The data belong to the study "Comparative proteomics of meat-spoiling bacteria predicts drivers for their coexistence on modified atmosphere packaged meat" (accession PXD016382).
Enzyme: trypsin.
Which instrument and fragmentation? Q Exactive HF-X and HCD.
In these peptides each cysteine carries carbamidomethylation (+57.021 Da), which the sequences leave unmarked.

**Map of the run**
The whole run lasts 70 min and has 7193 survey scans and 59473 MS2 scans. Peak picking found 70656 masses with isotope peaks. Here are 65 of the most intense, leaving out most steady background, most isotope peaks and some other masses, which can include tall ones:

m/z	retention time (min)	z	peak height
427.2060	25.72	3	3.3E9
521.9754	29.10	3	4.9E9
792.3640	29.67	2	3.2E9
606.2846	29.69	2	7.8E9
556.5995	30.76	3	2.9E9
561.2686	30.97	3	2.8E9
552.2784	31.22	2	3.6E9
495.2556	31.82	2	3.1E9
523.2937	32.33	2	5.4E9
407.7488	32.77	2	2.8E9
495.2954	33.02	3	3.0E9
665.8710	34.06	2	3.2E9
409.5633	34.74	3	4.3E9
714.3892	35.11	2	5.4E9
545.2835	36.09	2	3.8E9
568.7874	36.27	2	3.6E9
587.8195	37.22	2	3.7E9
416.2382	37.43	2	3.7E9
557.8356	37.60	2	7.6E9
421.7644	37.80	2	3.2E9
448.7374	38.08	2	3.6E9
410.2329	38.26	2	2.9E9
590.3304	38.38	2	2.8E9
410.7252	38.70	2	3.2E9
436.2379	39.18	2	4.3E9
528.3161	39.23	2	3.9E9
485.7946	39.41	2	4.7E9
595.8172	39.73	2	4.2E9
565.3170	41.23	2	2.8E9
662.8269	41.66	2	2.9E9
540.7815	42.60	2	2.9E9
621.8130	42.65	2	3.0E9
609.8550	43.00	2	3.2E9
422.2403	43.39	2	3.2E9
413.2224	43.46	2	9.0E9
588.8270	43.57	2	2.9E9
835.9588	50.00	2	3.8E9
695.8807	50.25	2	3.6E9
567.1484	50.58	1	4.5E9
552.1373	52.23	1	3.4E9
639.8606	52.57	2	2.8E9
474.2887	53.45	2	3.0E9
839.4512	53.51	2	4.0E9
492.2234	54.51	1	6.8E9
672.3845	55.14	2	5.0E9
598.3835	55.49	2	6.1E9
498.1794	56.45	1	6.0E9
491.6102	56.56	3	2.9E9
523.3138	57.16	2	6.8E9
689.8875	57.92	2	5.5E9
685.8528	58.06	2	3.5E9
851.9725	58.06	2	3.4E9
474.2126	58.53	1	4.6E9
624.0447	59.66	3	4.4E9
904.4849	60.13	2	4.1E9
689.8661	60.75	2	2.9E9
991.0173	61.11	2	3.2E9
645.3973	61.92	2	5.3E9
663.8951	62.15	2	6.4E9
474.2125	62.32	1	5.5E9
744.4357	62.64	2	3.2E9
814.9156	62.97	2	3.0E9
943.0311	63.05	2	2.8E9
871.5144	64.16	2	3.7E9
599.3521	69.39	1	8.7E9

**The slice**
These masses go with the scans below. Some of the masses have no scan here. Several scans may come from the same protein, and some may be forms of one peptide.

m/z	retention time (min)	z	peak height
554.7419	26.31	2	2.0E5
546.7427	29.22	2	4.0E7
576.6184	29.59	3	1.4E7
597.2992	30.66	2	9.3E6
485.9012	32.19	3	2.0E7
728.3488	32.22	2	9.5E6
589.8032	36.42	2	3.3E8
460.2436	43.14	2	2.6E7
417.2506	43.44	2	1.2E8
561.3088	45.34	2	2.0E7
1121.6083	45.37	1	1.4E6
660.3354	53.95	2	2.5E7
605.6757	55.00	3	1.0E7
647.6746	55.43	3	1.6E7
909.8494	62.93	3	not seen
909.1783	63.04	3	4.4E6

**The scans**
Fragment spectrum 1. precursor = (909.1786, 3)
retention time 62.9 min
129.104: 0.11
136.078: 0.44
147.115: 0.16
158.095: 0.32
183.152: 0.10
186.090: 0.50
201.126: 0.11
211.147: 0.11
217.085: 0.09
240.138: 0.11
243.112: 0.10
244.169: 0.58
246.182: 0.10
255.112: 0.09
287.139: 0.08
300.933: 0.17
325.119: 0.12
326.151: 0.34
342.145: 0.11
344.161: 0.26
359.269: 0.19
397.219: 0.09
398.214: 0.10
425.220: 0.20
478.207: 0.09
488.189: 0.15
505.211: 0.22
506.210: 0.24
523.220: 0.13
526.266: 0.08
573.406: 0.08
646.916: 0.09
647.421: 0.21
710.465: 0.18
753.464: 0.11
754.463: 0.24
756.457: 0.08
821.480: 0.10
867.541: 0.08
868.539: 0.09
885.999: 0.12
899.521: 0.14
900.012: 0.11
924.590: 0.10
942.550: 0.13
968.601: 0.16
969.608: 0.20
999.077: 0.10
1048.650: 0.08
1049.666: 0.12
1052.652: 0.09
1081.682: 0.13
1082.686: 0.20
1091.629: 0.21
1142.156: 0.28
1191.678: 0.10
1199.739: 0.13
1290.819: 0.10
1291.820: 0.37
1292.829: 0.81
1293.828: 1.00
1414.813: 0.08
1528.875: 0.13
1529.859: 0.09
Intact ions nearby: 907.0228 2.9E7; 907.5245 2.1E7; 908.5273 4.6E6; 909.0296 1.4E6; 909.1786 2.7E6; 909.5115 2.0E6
Ions assigned: 129.104 [y1-H2O] | 147.115 [y1] | 158.095 [a2] | 186.090 [b2] | 243.112 [b3] | 246.182 [y2] | 287.139 [int(TGQ)] | 326.151 [b4-H2O] | 344.161 [b4] | 359.269 [y3] | 425.220 [b5-H2O] | 526.266 [b6-H2O] | 573.406 [y5] | 710.465 [y6] | 821.480 [y14++] | 885.999 [y15++] | 924.590 [y8] | 942.550 [y16++] | 999.077 [y17++] | 1052.652 [y9] | 1091.629 [y19++] | 1142.156 [y20++] | 1191.678 [y21++] | 1199.739 [y10] | 1414.813 [y12] | 1528.875 [y13]
Best hit: NAGTVTGQLLELNSQFQTIHTILVK (99%)

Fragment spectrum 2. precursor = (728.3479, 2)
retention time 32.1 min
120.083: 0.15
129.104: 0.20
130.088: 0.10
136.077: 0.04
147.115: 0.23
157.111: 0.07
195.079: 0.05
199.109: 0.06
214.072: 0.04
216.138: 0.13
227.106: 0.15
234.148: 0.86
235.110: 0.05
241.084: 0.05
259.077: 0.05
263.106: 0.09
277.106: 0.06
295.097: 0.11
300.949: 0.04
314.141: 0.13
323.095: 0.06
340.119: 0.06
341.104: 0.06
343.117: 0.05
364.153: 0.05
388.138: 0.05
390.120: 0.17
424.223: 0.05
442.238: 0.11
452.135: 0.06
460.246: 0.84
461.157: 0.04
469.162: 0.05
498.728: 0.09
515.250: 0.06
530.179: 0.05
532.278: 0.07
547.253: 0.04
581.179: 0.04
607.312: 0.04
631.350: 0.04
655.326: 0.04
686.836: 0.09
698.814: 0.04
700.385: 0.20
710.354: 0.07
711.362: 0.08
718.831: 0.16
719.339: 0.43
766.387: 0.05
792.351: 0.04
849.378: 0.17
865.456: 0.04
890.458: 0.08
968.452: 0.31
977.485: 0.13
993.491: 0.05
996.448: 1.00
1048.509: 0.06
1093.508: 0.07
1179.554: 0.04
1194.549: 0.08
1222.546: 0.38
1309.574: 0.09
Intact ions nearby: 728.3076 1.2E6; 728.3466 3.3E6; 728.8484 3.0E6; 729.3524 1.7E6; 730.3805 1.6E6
Ions assigned: 120.083 [imm. F] | 129.104 [y1-H2O] | 130.088 [y1-NH3] | 136.077 [imm. Y] | 147.115 [y1] | 199.109 [int(PE-CO)] | 216.138 [y2-H2O] | 227.106 [int(PE)] | 234.148 [y2] | 314.141 [int(PES)] | 442.238 [y4-H2O] | 460.246 [y4] | 498.728 [b9++] | 547.253 [b10++] | 607.312 [y5] | 719.339 [p-H2O++] | 792.351 [b7] | 849.378 [b8] | 968.452 [a9] | 996.448 [b9] | 1093.508 [b10] | 1194.549 [a11] | 1222.546 [b11] | 1309.574 [b12]
Best hit: RPGGYCTGFPESK (99%)

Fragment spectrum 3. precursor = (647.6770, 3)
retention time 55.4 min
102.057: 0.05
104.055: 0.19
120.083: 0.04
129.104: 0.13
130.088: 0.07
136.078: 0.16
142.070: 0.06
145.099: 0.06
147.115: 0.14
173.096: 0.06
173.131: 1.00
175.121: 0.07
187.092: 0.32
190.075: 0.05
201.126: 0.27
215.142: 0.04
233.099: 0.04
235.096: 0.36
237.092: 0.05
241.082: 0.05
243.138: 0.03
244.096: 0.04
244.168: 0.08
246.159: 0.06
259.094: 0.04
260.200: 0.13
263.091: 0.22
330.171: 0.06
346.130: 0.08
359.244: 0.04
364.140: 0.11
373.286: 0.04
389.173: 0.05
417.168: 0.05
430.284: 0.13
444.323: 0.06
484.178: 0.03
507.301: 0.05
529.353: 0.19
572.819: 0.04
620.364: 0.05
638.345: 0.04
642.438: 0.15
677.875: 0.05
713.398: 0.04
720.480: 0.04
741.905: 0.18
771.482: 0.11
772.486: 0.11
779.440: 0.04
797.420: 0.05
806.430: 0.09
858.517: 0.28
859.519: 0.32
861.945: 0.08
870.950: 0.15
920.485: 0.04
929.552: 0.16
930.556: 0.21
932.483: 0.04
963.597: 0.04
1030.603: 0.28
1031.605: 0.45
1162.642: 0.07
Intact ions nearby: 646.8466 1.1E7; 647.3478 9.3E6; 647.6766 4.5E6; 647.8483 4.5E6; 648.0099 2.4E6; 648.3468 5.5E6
Ions assigned: 102.057 [imm. E] | 120.083 [imm. F] | 129.104 [y1-H2O] | 130.088 [y1-NH3] | 136.078 [imm. Y] | 147.115 [y1] | 173.131 [a2] | 201.126 [b2] | 244.096 [int(GAD)] | 260.200 [y2] | 330.171 [b3] | 373.286 [y3] | 444.323 [y4] | 620.364 [y10++] | 677.875 [y11++] | 713.398 [y12++] | 720.480 [y6] | 741.905 [y13++] | 797.420 [y14-H2O++] | 806.430 [y14++] | 861.945 [y15-H2O++] | 870.950 [y15++] | 963.597 [y8]
Best hit: SLEEGADFEDKYIALLK (99%)
Further peaks fit a co-eluting peptide: MMTASEIVALAR (2+, m/z 646.84): 175.121 [y1] | 246.159 [y2] | 263.091 [b2] | 359.244 [y3] | 364.140 [b3] | 430.284 [y4] | 529.353 [y5] | 642.438 [y6] | 771.482 [y7] | 858.517 [y8] | 929.552 [y9] | 1030.603 [y10]

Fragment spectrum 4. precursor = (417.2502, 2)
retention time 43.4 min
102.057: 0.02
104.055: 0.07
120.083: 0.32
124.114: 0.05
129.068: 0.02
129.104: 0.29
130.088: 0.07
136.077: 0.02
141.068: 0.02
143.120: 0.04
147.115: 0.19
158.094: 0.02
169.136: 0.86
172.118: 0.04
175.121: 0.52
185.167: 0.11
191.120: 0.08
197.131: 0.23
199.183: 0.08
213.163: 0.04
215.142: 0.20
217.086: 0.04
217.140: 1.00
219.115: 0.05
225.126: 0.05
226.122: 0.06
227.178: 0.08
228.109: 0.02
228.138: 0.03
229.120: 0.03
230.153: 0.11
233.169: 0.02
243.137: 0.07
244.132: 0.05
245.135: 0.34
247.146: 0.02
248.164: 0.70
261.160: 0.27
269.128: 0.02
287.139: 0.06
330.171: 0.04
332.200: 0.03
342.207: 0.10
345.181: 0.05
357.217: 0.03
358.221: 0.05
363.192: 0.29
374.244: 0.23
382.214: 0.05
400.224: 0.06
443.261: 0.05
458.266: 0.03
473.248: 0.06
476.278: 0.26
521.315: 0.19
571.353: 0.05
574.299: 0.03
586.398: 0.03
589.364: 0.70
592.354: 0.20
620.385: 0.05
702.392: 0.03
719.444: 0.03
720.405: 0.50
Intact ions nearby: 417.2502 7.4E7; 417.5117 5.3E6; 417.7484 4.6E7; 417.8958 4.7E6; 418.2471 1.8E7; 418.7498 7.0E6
Ions assigned: 104.055 [imm. M] | 129.104 [y1-H2O] | 130.088 [y1-NH3] | 147.115 [y1] | 199.183 [int(LL-CO)] | 217.086 [int(DT)] | 217.140 [a2] | 227.178 [int(LL)] | 229.120 [int(LD)] | 230.153 [y2-H2O] | 245.135 [b2] | 248.164 [y2] | 330.171 [int(LDT)] | 342.207 [int(LLD)] | 345.181 [y3-H2O] | 358.221 [b3] | 363.192 [y3] | 458.266 [y4-H2O] | 473.248 [int(MLLD)] | 476.278 [y4] | 571.353 [y5-H2O] | 589.364 [y5] | 702.392 [y6-H2O] | 720.405 [y6]
Best hit: IMLLDTK (98%)

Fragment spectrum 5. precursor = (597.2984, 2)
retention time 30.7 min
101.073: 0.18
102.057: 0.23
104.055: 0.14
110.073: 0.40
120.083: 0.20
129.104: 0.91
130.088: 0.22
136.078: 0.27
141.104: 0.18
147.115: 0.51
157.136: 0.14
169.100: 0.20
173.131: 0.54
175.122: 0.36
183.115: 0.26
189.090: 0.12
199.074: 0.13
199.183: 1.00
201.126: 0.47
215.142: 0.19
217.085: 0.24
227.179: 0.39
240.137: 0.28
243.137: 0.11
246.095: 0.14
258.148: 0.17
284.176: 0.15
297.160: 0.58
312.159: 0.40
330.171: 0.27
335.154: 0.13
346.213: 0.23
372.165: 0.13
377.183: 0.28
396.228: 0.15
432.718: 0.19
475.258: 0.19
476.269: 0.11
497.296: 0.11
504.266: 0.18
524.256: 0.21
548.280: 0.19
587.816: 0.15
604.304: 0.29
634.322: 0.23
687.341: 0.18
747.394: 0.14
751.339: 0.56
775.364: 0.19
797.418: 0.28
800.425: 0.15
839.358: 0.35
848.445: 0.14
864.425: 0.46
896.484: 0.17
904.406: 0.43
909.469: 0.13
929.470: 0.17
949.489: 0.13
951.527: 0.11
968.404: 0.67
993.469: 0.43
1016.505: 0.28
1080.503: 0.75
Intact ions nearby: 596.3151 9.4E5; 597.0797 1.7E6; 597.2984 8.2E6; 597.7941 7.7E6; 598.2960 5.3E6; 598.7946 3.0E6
Ions assigned: 101.073 [imm. Q] | 102.057 [imm. E] | 104.055 [imm. M] | 129.104 [y1-H2O] | 130.088 [y1-NH3] | 147.115 [y1] | 173.131 [a2] | 183.115 [b2-H2O] | 201.126 [b2] | 258.148 [y2-NH3] | 312.159 [b3-H2O] | 330.171 [b3] | 346.213 [y3] | 432.718 [y7++] | 475.258 [y4] | 604.304 [y5] | 687.341 [y6-CH4SO] | 751.339 [y6] | 800.425 [y7-CH4SO] | 864.425 [y7] | 929.470 [y8-CH4SO] | 993.469 [y8] | 1016.505 [y9-CH4SO] | 1080.503 [y9]
Best hit: ISELM(+15.99)EEAQK (99%)

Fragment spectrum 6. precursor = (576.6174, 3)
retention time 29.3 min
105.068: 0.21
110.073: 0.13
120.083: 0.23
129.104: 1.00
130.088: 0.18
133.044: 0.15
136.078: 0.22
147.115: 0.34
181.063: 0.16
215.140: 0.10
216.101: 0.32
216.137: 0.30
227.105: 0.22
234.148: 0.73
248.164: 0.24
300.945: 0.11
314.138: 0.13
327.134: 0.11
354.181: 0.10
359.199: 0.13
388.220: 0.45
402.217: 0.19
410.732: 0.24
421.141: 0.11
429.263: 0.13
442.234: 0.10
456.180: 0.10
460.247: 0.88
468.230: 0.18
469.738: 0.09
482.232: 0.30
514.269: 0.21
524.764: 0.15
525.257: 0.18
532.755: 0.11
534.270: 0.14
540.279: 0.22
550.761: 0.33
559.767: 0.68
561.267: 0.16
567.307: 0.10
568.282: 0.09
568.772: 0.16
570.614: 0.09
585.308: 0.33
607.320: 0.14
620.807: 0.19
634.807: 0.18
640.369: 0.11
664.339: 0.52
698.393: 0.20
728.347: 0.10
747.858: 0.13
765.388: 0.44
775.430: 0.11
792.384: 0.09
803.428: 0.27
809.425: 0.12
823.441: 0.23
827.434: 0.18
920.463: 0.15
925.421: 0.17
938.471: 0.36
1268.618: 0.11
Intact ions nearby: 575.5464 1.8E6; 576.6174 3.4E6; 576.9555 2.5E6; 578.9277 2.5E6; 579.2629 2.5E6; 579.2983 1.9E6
Against scan 2, the neutral mass is about 272.15 Da heavier. Recurring here: that scan's y1, y2, y4 and y5. Moved by the same mass, divided by the ion's charge: that scan's b9++ to 634.807 (b12++ here).
Ions assigned: 120.083 [imm. F] | 129.104 [y1-H2O] | 130.088 [y1-NH3] | 133.044 [imm. C(cam)] | 136.078 [imm. Y] | 147.115 [y1] | 216.137 [y2-H2O] | 227.105 [int(PE)] | 234.148 [y2] | 314.138 [int(PES)] | 402.217 [b8++] | 429.263 [b4] | 442.234 [y4-H2O] | 460.247 [y4] | 482.232 [b9++] | 532.755 [b10++] | 561.267 [b11++] | 570.614 [p-H2O+++] | 607.320 [y5] | 634.807 [b12++] | 664.339 [y6] | 728.347 [y13++] | 747.858 [b14++] | 765.388 [y7] | 775.430 [a8] | 803.428 [b8] | 925.421 [y8]
Best hit: SGKRPGGYCTGFPESK (99%)

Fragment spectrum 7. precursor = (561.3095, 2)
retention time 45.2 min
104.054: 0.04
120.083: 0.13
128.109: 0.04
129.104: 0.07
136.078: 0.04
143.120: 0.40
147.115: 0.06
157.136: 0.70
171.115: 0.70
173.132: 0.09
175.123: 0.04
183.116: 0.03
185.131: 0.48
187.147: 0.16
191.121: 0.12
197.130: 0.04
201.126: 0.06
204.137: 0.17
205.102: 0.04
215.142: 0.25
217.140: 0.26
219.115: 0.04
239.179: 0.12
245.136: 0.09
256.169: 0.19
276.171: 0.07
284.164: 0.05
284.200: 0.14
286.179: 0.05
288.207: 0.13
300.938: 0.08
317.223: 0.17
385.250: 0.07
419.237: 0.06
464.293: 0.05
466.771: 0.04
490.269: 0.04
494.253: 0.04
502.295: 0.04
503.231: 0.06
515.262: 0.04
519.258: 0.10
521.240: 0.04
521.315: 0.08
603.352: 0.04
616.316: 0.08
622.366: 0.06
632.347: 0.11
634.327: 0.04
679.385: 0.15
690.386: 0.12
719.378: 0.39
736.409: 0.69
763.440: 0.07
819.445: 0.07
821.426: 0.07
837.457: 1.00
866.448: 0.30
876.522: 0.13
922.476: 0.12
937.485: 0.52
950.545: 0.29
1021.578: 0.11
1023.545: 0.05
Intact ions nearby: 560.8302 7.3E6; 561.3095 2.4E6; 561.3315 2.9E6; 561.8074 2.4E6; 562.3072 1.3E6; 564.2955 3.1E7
Ions assigned: 120.083 [imm. F] | 157.136 [a2] | 175.123 [y1] | 185.131 [b2] | 256.169 [b3] | 276.171 [y2] | 419.237 [int(IAFS)] | 490.269 [b5] | 519.258 [y4] | 603.352 [b6] | 632.347 [y5] | 719.378 [y6] | 866.448 [y7] | 937.485 [y8]
Best hit: AIAFSLNETR (99%)
Further peaks fit a co-eluting peptide: VAITGGTGFLGK (2+, m/z 560.83): 147.115 [y1] | 171.115 [b2] | 204.137 [y2] | 284.200 [b3] | 317.223 [y3] | 385.250 [b4] | 464.293 [y4] | 521.315 [y5] | 622.366 [y6] | 679.385 [y7] | 736.409 [y8] | 837.457 [y9] | 950.545 [y10] | 1021.578 [y11]

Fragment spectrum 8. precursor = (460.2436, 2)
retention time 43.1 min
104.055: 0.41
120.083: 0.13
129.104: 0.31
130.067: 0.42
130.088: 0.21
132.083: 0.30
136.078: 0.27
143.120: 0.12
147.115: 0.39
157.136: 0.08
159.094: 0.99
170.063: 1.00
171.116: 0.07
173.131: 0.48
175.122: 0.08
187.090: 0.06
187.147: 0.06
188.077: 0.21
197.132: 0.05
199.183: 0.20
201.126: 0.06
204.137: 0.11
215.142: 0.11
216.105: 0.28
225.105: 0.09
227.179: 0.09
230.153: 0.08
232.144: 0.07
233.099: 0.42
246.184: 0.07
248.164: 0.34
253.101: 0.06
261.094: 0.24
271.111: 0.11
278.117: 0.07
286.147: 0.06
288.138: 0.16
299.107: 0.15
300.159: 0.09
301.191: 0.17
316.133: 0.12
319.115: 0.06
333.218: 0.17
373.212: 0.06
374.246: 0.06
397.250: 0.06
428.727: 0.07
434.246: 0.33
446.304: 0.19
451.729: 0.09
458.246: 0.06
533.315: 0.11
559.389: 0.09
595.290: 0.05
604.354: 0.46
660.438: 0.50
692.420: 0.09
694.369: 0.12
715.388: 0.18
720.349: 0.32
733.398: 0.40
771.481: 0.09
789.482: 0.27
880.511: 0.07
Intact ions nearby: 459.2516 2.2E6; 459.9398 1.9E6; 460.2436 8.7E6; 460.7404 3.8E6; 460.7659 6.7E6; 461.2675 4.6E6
Ions assigned: 129.104 [y1-H2O] | 130.088 [y1-NH3] | 147.115 [y1] | 159.094 [imm. W] | 230.153 [y2-H2O] | 248.164 [y2] | 288.138 [a2] | 300.159 [int(EAV)] | 316.133 [b2] | 434.246 [y3] | 451.729 [p-NH3++] | 458.246 [int(AVWT)] | 533.315 [y4] | 604.354 [y5] | 715.388 [y6-H2O] | 733.398 [y6]
Best hit: WEAVWTK (99%)
Further peaks fit a co-eluting peptide: METILSVK (2+, m/z 460.77): 246.184 [y2] | 261.094 [b2] | 333.218 [y3] | 446.304 [y4] | 559.389 [y5] | 660.438 [y6] | 789.482 [y7]

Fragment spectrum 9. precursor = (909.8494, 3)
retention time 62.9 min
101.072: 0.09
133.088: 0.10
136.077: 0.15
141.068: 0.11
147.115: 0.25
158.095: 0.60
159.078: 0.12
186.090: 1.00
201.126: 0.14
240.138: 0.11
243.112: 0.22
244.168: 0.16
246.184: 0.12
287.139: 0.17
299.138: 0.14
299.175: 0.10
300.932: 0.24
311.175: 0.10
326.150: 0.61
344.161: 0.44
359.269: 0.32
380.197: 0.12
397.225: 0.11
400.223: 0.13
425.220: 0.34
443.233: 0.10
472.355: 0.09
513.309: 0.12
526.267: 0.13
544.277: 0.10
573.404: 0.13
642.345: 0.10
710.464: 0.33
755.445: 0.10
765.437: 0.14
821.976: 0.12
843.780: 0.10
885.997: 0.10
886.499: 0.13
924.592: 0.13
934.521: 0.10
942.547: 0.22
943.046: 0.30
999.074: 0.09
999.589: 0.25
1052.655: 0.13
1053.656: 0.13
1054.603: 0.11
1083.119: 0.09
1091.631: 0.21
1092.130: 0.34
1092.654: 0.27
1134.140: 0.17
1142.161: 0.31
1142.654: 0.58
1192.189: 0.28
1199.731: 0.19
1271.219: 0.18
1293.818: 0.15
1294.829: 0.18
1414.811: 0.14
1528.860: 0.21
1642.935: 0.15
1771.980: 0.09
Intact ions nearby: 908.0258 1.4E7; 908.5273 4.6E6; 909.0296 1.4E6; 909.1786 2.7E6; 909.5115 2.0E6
Ions assigned: 101.072 [imm. Q] | 141.068 [int(GT-H2O)] | 147.115 [y1] | 158.095 [a2] | 159.078 [int(GT)] | 186.090 [b2] | 201.126 [int(TV)] | 243.112 [b3] | 246.184 [y2] | 287.139 [int(TGQ)] | 299.175 [int(GQL)] | 326.150 [b4-H2O] | 344.161 [b4] | 359.269 [y3] | 400.223 [int(TGQL)] | 425.220 [b5-H2O] | 443.233 [b5] | 472.355 [y4] | 526.267 [b6-H2O] | 544.277 [b6] | 573.404 [y5] | 710.464 [y6] | 765.437 [y13++] | 821.976 [y14++] | 886.499 [y15++] | 924.592 [y8] | 934.521 [y16-NH3++] | 943.046 [y16++] | 999.589 [y17++] | 1052.655 [y9] | 1053.656 [y9 isotope] | 1054.603 [y18-H2O++] | 1083.119 [y19-H2O++] | 1092.130 [y19++] | 1134.140 [y20-NH3++] | 1142.654 [y20++] | 1192.189 [y21++] | 1199.731 [y10] | 1271.219 [y23++] | 1414.811 [y12] | 1642.935 [y14] | 1771.980 [y15]
Best hit: NAGTVTGQLLELN(+0.98)SQFQTIHTILVK via the M+1 peak (80%); or NAGTVTGQLLELNSQFQTIHTILVK via the M+2 peak (5%); or something unlisted (15%)
Deamidation and a 13C precursor both add about 1 Da.

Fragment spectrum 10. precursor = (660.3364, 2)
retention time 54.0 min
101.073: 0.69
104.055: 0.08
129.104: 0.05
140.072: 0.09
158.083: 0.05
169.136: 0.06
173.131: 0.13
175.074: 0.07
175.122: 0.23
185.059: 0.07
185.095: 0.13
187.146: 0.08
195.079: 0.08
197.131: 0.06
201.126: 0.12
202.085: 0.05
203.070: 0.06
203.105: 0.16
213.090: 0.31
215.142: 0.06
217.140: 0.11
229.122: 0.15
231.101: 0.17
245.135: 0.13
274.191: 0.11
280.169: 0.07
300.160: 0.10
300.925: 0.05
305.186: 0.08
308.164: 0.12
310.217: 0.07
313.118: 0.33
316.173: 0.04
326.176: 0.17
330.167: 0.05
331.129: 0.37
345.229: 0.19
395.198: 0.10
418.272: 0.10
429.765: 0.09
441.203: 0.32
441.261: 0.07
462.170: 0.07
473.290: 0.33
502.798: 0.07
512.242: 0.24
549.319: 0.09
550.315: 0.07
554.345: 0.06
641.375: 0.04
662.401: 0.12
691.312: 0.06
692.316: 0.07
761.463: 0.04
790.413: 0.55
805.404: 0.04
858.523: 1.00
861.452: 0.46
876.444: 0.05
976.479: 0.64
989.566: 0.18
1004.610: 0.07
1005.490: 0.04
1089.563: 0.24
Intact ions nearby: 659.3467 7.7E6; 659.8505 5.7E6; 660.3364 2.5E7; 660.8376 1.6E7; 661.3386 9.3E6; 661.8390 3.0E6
Ions assigned: 101.073 [imm. Q] | 104.055 [imm. M] | 175.122 [y1] | 187.146 [int(TL-CO)] | 197.131 [int(TL-H2O)] | 201.126 [int(LD-CO)] | 203.105 [a2] | 213.090 [b2-H2O] | 215.142 [int(TL)] | 229.122 [int(LD)] | 231.101 [b2] | 274.191 [y2] | 300.160 [int(LDA)] | 326.176 [b3-H2O] | 330.167 [int(TLD)] | 345.229 [y3] | 441.203 [b4-H2O] | 473.290 [y4] | 512.242 [b5-H2O] | 790.413 [y6] | 861.452 [y7] | 976.479 [y8] | 1089.563 [y9]
Best hit: ETLDAMWQAVR (99%)

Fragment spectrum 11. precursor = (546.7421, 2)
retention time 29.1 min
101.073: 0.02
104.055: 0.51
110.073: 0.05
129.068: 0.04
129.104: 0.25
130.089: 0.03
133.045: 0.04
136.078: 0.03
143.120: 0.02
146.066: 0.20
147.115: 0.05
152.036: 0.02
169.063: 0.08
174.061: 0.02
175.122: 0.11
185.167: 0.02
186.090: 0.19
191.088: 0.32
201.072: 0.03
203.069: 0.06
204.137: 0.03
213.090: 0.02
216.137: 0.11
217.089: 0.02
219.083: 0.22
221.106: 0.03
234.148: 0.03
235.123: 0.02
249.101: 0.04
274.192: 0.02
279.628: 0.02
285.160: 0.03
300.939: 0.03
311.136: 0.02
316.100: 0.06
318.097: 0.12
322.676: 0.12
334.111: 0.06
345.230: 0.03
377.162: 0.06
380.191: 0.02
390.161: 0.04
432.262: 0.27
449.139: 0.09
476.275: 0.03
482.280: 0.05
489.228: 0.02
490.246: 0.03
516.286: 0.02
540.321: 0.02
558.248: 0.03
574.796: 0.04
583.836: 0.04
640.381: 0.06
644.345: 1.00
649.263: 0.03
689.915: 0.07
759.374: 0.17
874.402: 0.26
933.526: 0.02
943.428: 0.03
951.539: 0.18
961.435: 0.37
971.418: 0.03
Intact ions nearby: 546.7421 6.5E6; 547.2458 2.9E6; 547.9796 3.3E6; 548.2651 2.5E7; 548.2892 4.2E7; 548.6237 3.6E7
Ions assigned: 104.055 [imm. M] | 175.122 [y1] | 191.088 [a2] | 201.072 [b2-H2O] | 203.069 [int(SD)] | 213.090 [int(DP)] | 219.083 [b2] | 274.192 [y2] | 316.100 [b3-H2O] | 318.097 [int(SDD)] | 322.676 [y6++] | 334.111 [b3] | 345.230 [y3] | 380.191 [y7++] | 432.262 [y4] | 449.139 [b4] | 644.345 [y6] | 759.374 [y7] | 874.402 [y8] | 943.428 [y9-H2O] | 961.435 [y9]
Best hit: MSDDPDSAVR (99%)

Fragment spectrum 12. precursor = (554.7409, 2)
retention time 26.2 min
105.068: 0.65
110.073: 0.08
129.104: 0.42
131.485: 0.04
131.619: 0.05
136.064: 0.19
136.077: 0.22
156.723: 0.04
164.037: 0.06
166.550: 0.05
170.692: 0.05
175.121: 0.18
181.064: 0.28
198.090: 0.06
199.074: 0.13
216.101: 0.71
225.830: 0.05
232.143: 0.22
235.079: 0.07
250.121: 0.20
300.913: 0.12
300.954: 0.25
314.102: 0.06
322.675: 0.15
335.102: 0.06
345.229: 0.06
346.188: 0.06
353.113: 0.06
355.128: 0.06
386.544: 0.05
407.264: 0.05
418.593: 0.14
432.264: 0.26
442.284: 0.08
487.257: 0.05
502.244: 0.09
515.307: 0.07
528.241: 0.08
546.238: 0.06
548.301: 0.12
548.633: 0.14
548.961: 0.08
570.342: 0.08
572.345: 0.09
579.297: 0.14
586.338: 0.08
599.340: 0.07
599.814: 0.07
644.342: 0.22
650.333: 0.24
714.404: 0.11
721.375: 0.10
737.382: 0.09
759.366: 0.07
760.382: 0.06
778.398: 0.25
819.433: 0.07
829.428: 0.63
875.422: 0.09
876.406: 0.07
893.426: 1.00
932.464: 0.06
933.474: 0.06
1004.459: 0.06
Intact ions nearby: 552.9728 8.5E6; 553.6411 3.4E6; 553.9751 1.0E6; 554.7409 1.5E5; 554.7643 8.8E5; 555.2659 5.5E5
Relative to scan 11, this peptide measures about 16.00 Da heavier. Recurring here: scan 11's y1, y3, y4, y6, y6++ and y7. Moved by the same mass: that scan's b2 to 235.079.
Ions assigned: 175.121 [y1] | 235.079 [b2] | 322.675 [y6++] | 345.229 [y3] | 432.264 [y4] | 644.342 [y6] | 759.366 [y7]
Best hit: M(+15.99)SDDPDSAVR (90%)

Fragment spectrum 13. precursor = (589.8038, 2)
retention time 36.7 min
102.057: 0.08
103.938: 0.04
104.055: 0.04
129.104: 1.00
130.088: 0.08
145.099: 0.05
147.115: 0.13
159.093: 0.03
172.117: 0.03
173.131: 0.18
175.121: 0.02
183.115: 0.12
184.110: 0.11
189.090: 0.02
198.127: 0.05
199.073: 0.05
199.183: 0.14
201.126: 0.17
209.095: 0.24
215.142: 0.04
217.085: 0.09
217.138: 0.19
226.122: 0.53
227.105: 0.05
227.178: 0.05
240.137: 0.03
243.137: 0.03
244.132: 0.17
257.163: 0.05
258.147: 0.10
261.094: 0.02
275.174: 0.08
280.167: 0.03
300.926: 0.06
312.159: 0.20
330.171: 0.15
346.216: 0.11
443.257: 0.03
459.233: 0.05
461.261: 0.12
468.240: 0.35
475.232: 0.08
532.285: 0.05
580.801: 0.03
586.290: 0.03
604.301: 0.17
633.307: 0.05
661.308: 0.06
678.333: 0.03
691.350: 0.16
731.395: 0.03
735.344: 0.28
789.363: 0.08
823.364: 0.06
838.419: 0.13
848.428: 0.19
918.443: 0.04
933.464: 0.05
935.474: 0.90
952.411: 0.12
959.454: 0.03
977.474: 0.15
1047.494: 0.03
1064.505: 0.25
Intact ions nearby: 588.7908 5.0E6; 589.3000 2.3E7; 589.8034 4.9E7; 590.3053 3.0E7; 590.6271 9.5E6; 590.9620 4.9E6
Ions assigned: 102.057 [imm. E] | 104.055 [imm. M] | 129.104 [y1-H2O] | 130.088 [y1-NH3] | 147.115 [y1] | 173.131 [a2] | 183.115 [b2-H2O] | 201.126 [b2] | 257.163 [y2-H2O] | 258.147 [y2-NH3] | 275.174 [y2] | 312.159 [b3-H2O] | 330.171 [b3] | 346.216 [y3] | 443.257 [b4] | 586.290 [y5-H2O] | 604.301 [y5] | 735.344 [y6] | 848.428 [y7] | 959.454 [y8-H2O] | 977.474 [y8] | 1064.505 [y9]
Best hit: ISELMEEAQK via the M+1 peak (99%)

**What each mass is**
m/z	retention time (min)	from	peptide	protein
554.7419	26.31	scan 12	M(+15.99)SDDPDSAVR	Oligoendopeptidase (A0A7Z8CXG3)
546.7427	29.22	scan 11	MSDDPDSAVR	Oligoendopeptidase (A0A7Z8CXG3)
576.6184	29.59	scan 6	SGKRPGGYCTGFPESK	Oligoendopeptidase (A0A7Z8CXG3)
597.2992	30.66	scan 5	ISELM(+15.99)EEAQK	Oligoendopeptidase (A0A7Z8CXG3)
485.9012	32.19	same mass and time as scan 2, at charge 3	RPGGYCTGFPESK	Oligoendopeptidase (A0A7Z8CXG3)
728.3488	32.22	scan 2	RPGGYCTGFPESK	Oligoendopeptidase (A0A7Z8CXG3)
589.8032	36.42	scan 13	ISELMEEAQK via the M+1 peak	Oligoendopeptidase (A0A7Z8CXG3)
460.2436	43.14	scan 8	WEAVWTK	Oligoendopeptidase (A0A7Z8CXG3)
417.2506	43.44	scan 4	IMLLDTK	Oligoendopeptidase (A0A7Z8CXG3)
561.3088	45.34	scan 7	AIAFSLNETR	Oligoendopeptidase (A0A7Z8CXG3)
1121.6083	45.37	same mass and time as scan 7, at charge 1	AIAFSLNETR	Oligoendopeptidase (A0A7Z8CXG3)
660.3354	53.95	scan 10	ETLDAMWQAVR	Oligoendopeptidase (A0A7Z8CXG3)
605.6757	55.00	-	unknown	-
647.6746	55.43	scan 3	SLEEGADFEDKYIALLK	Oligoendopeptidase (A0A7Z8CXG3)
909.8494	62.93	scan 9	NAGTVTGQLLELN(+0.98)SQFQTIHTILVK via the M+1 peak (uncertain)	Oligoendopeptidase (A0A7Z8CXG3)
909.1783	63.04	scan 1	NAGTVTGQLLELNSQFQTIHTILVK	Oligoendopeptidase (A0A7Z8CXG3)

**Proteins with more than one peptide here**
- Scans 1, 2, 3, 4, 5, 6, 7, 8, 9, 10, 11, 12 and 13: 10 peptides of Oligoendopeptidase (CKN69_12740, A0A7Z8CXG3). These scans cover residues 88-112, 133-142, 202-211, 218-224, 265-275, 355-370, 442-448, 483-492 and 539-555 of its 601 residues.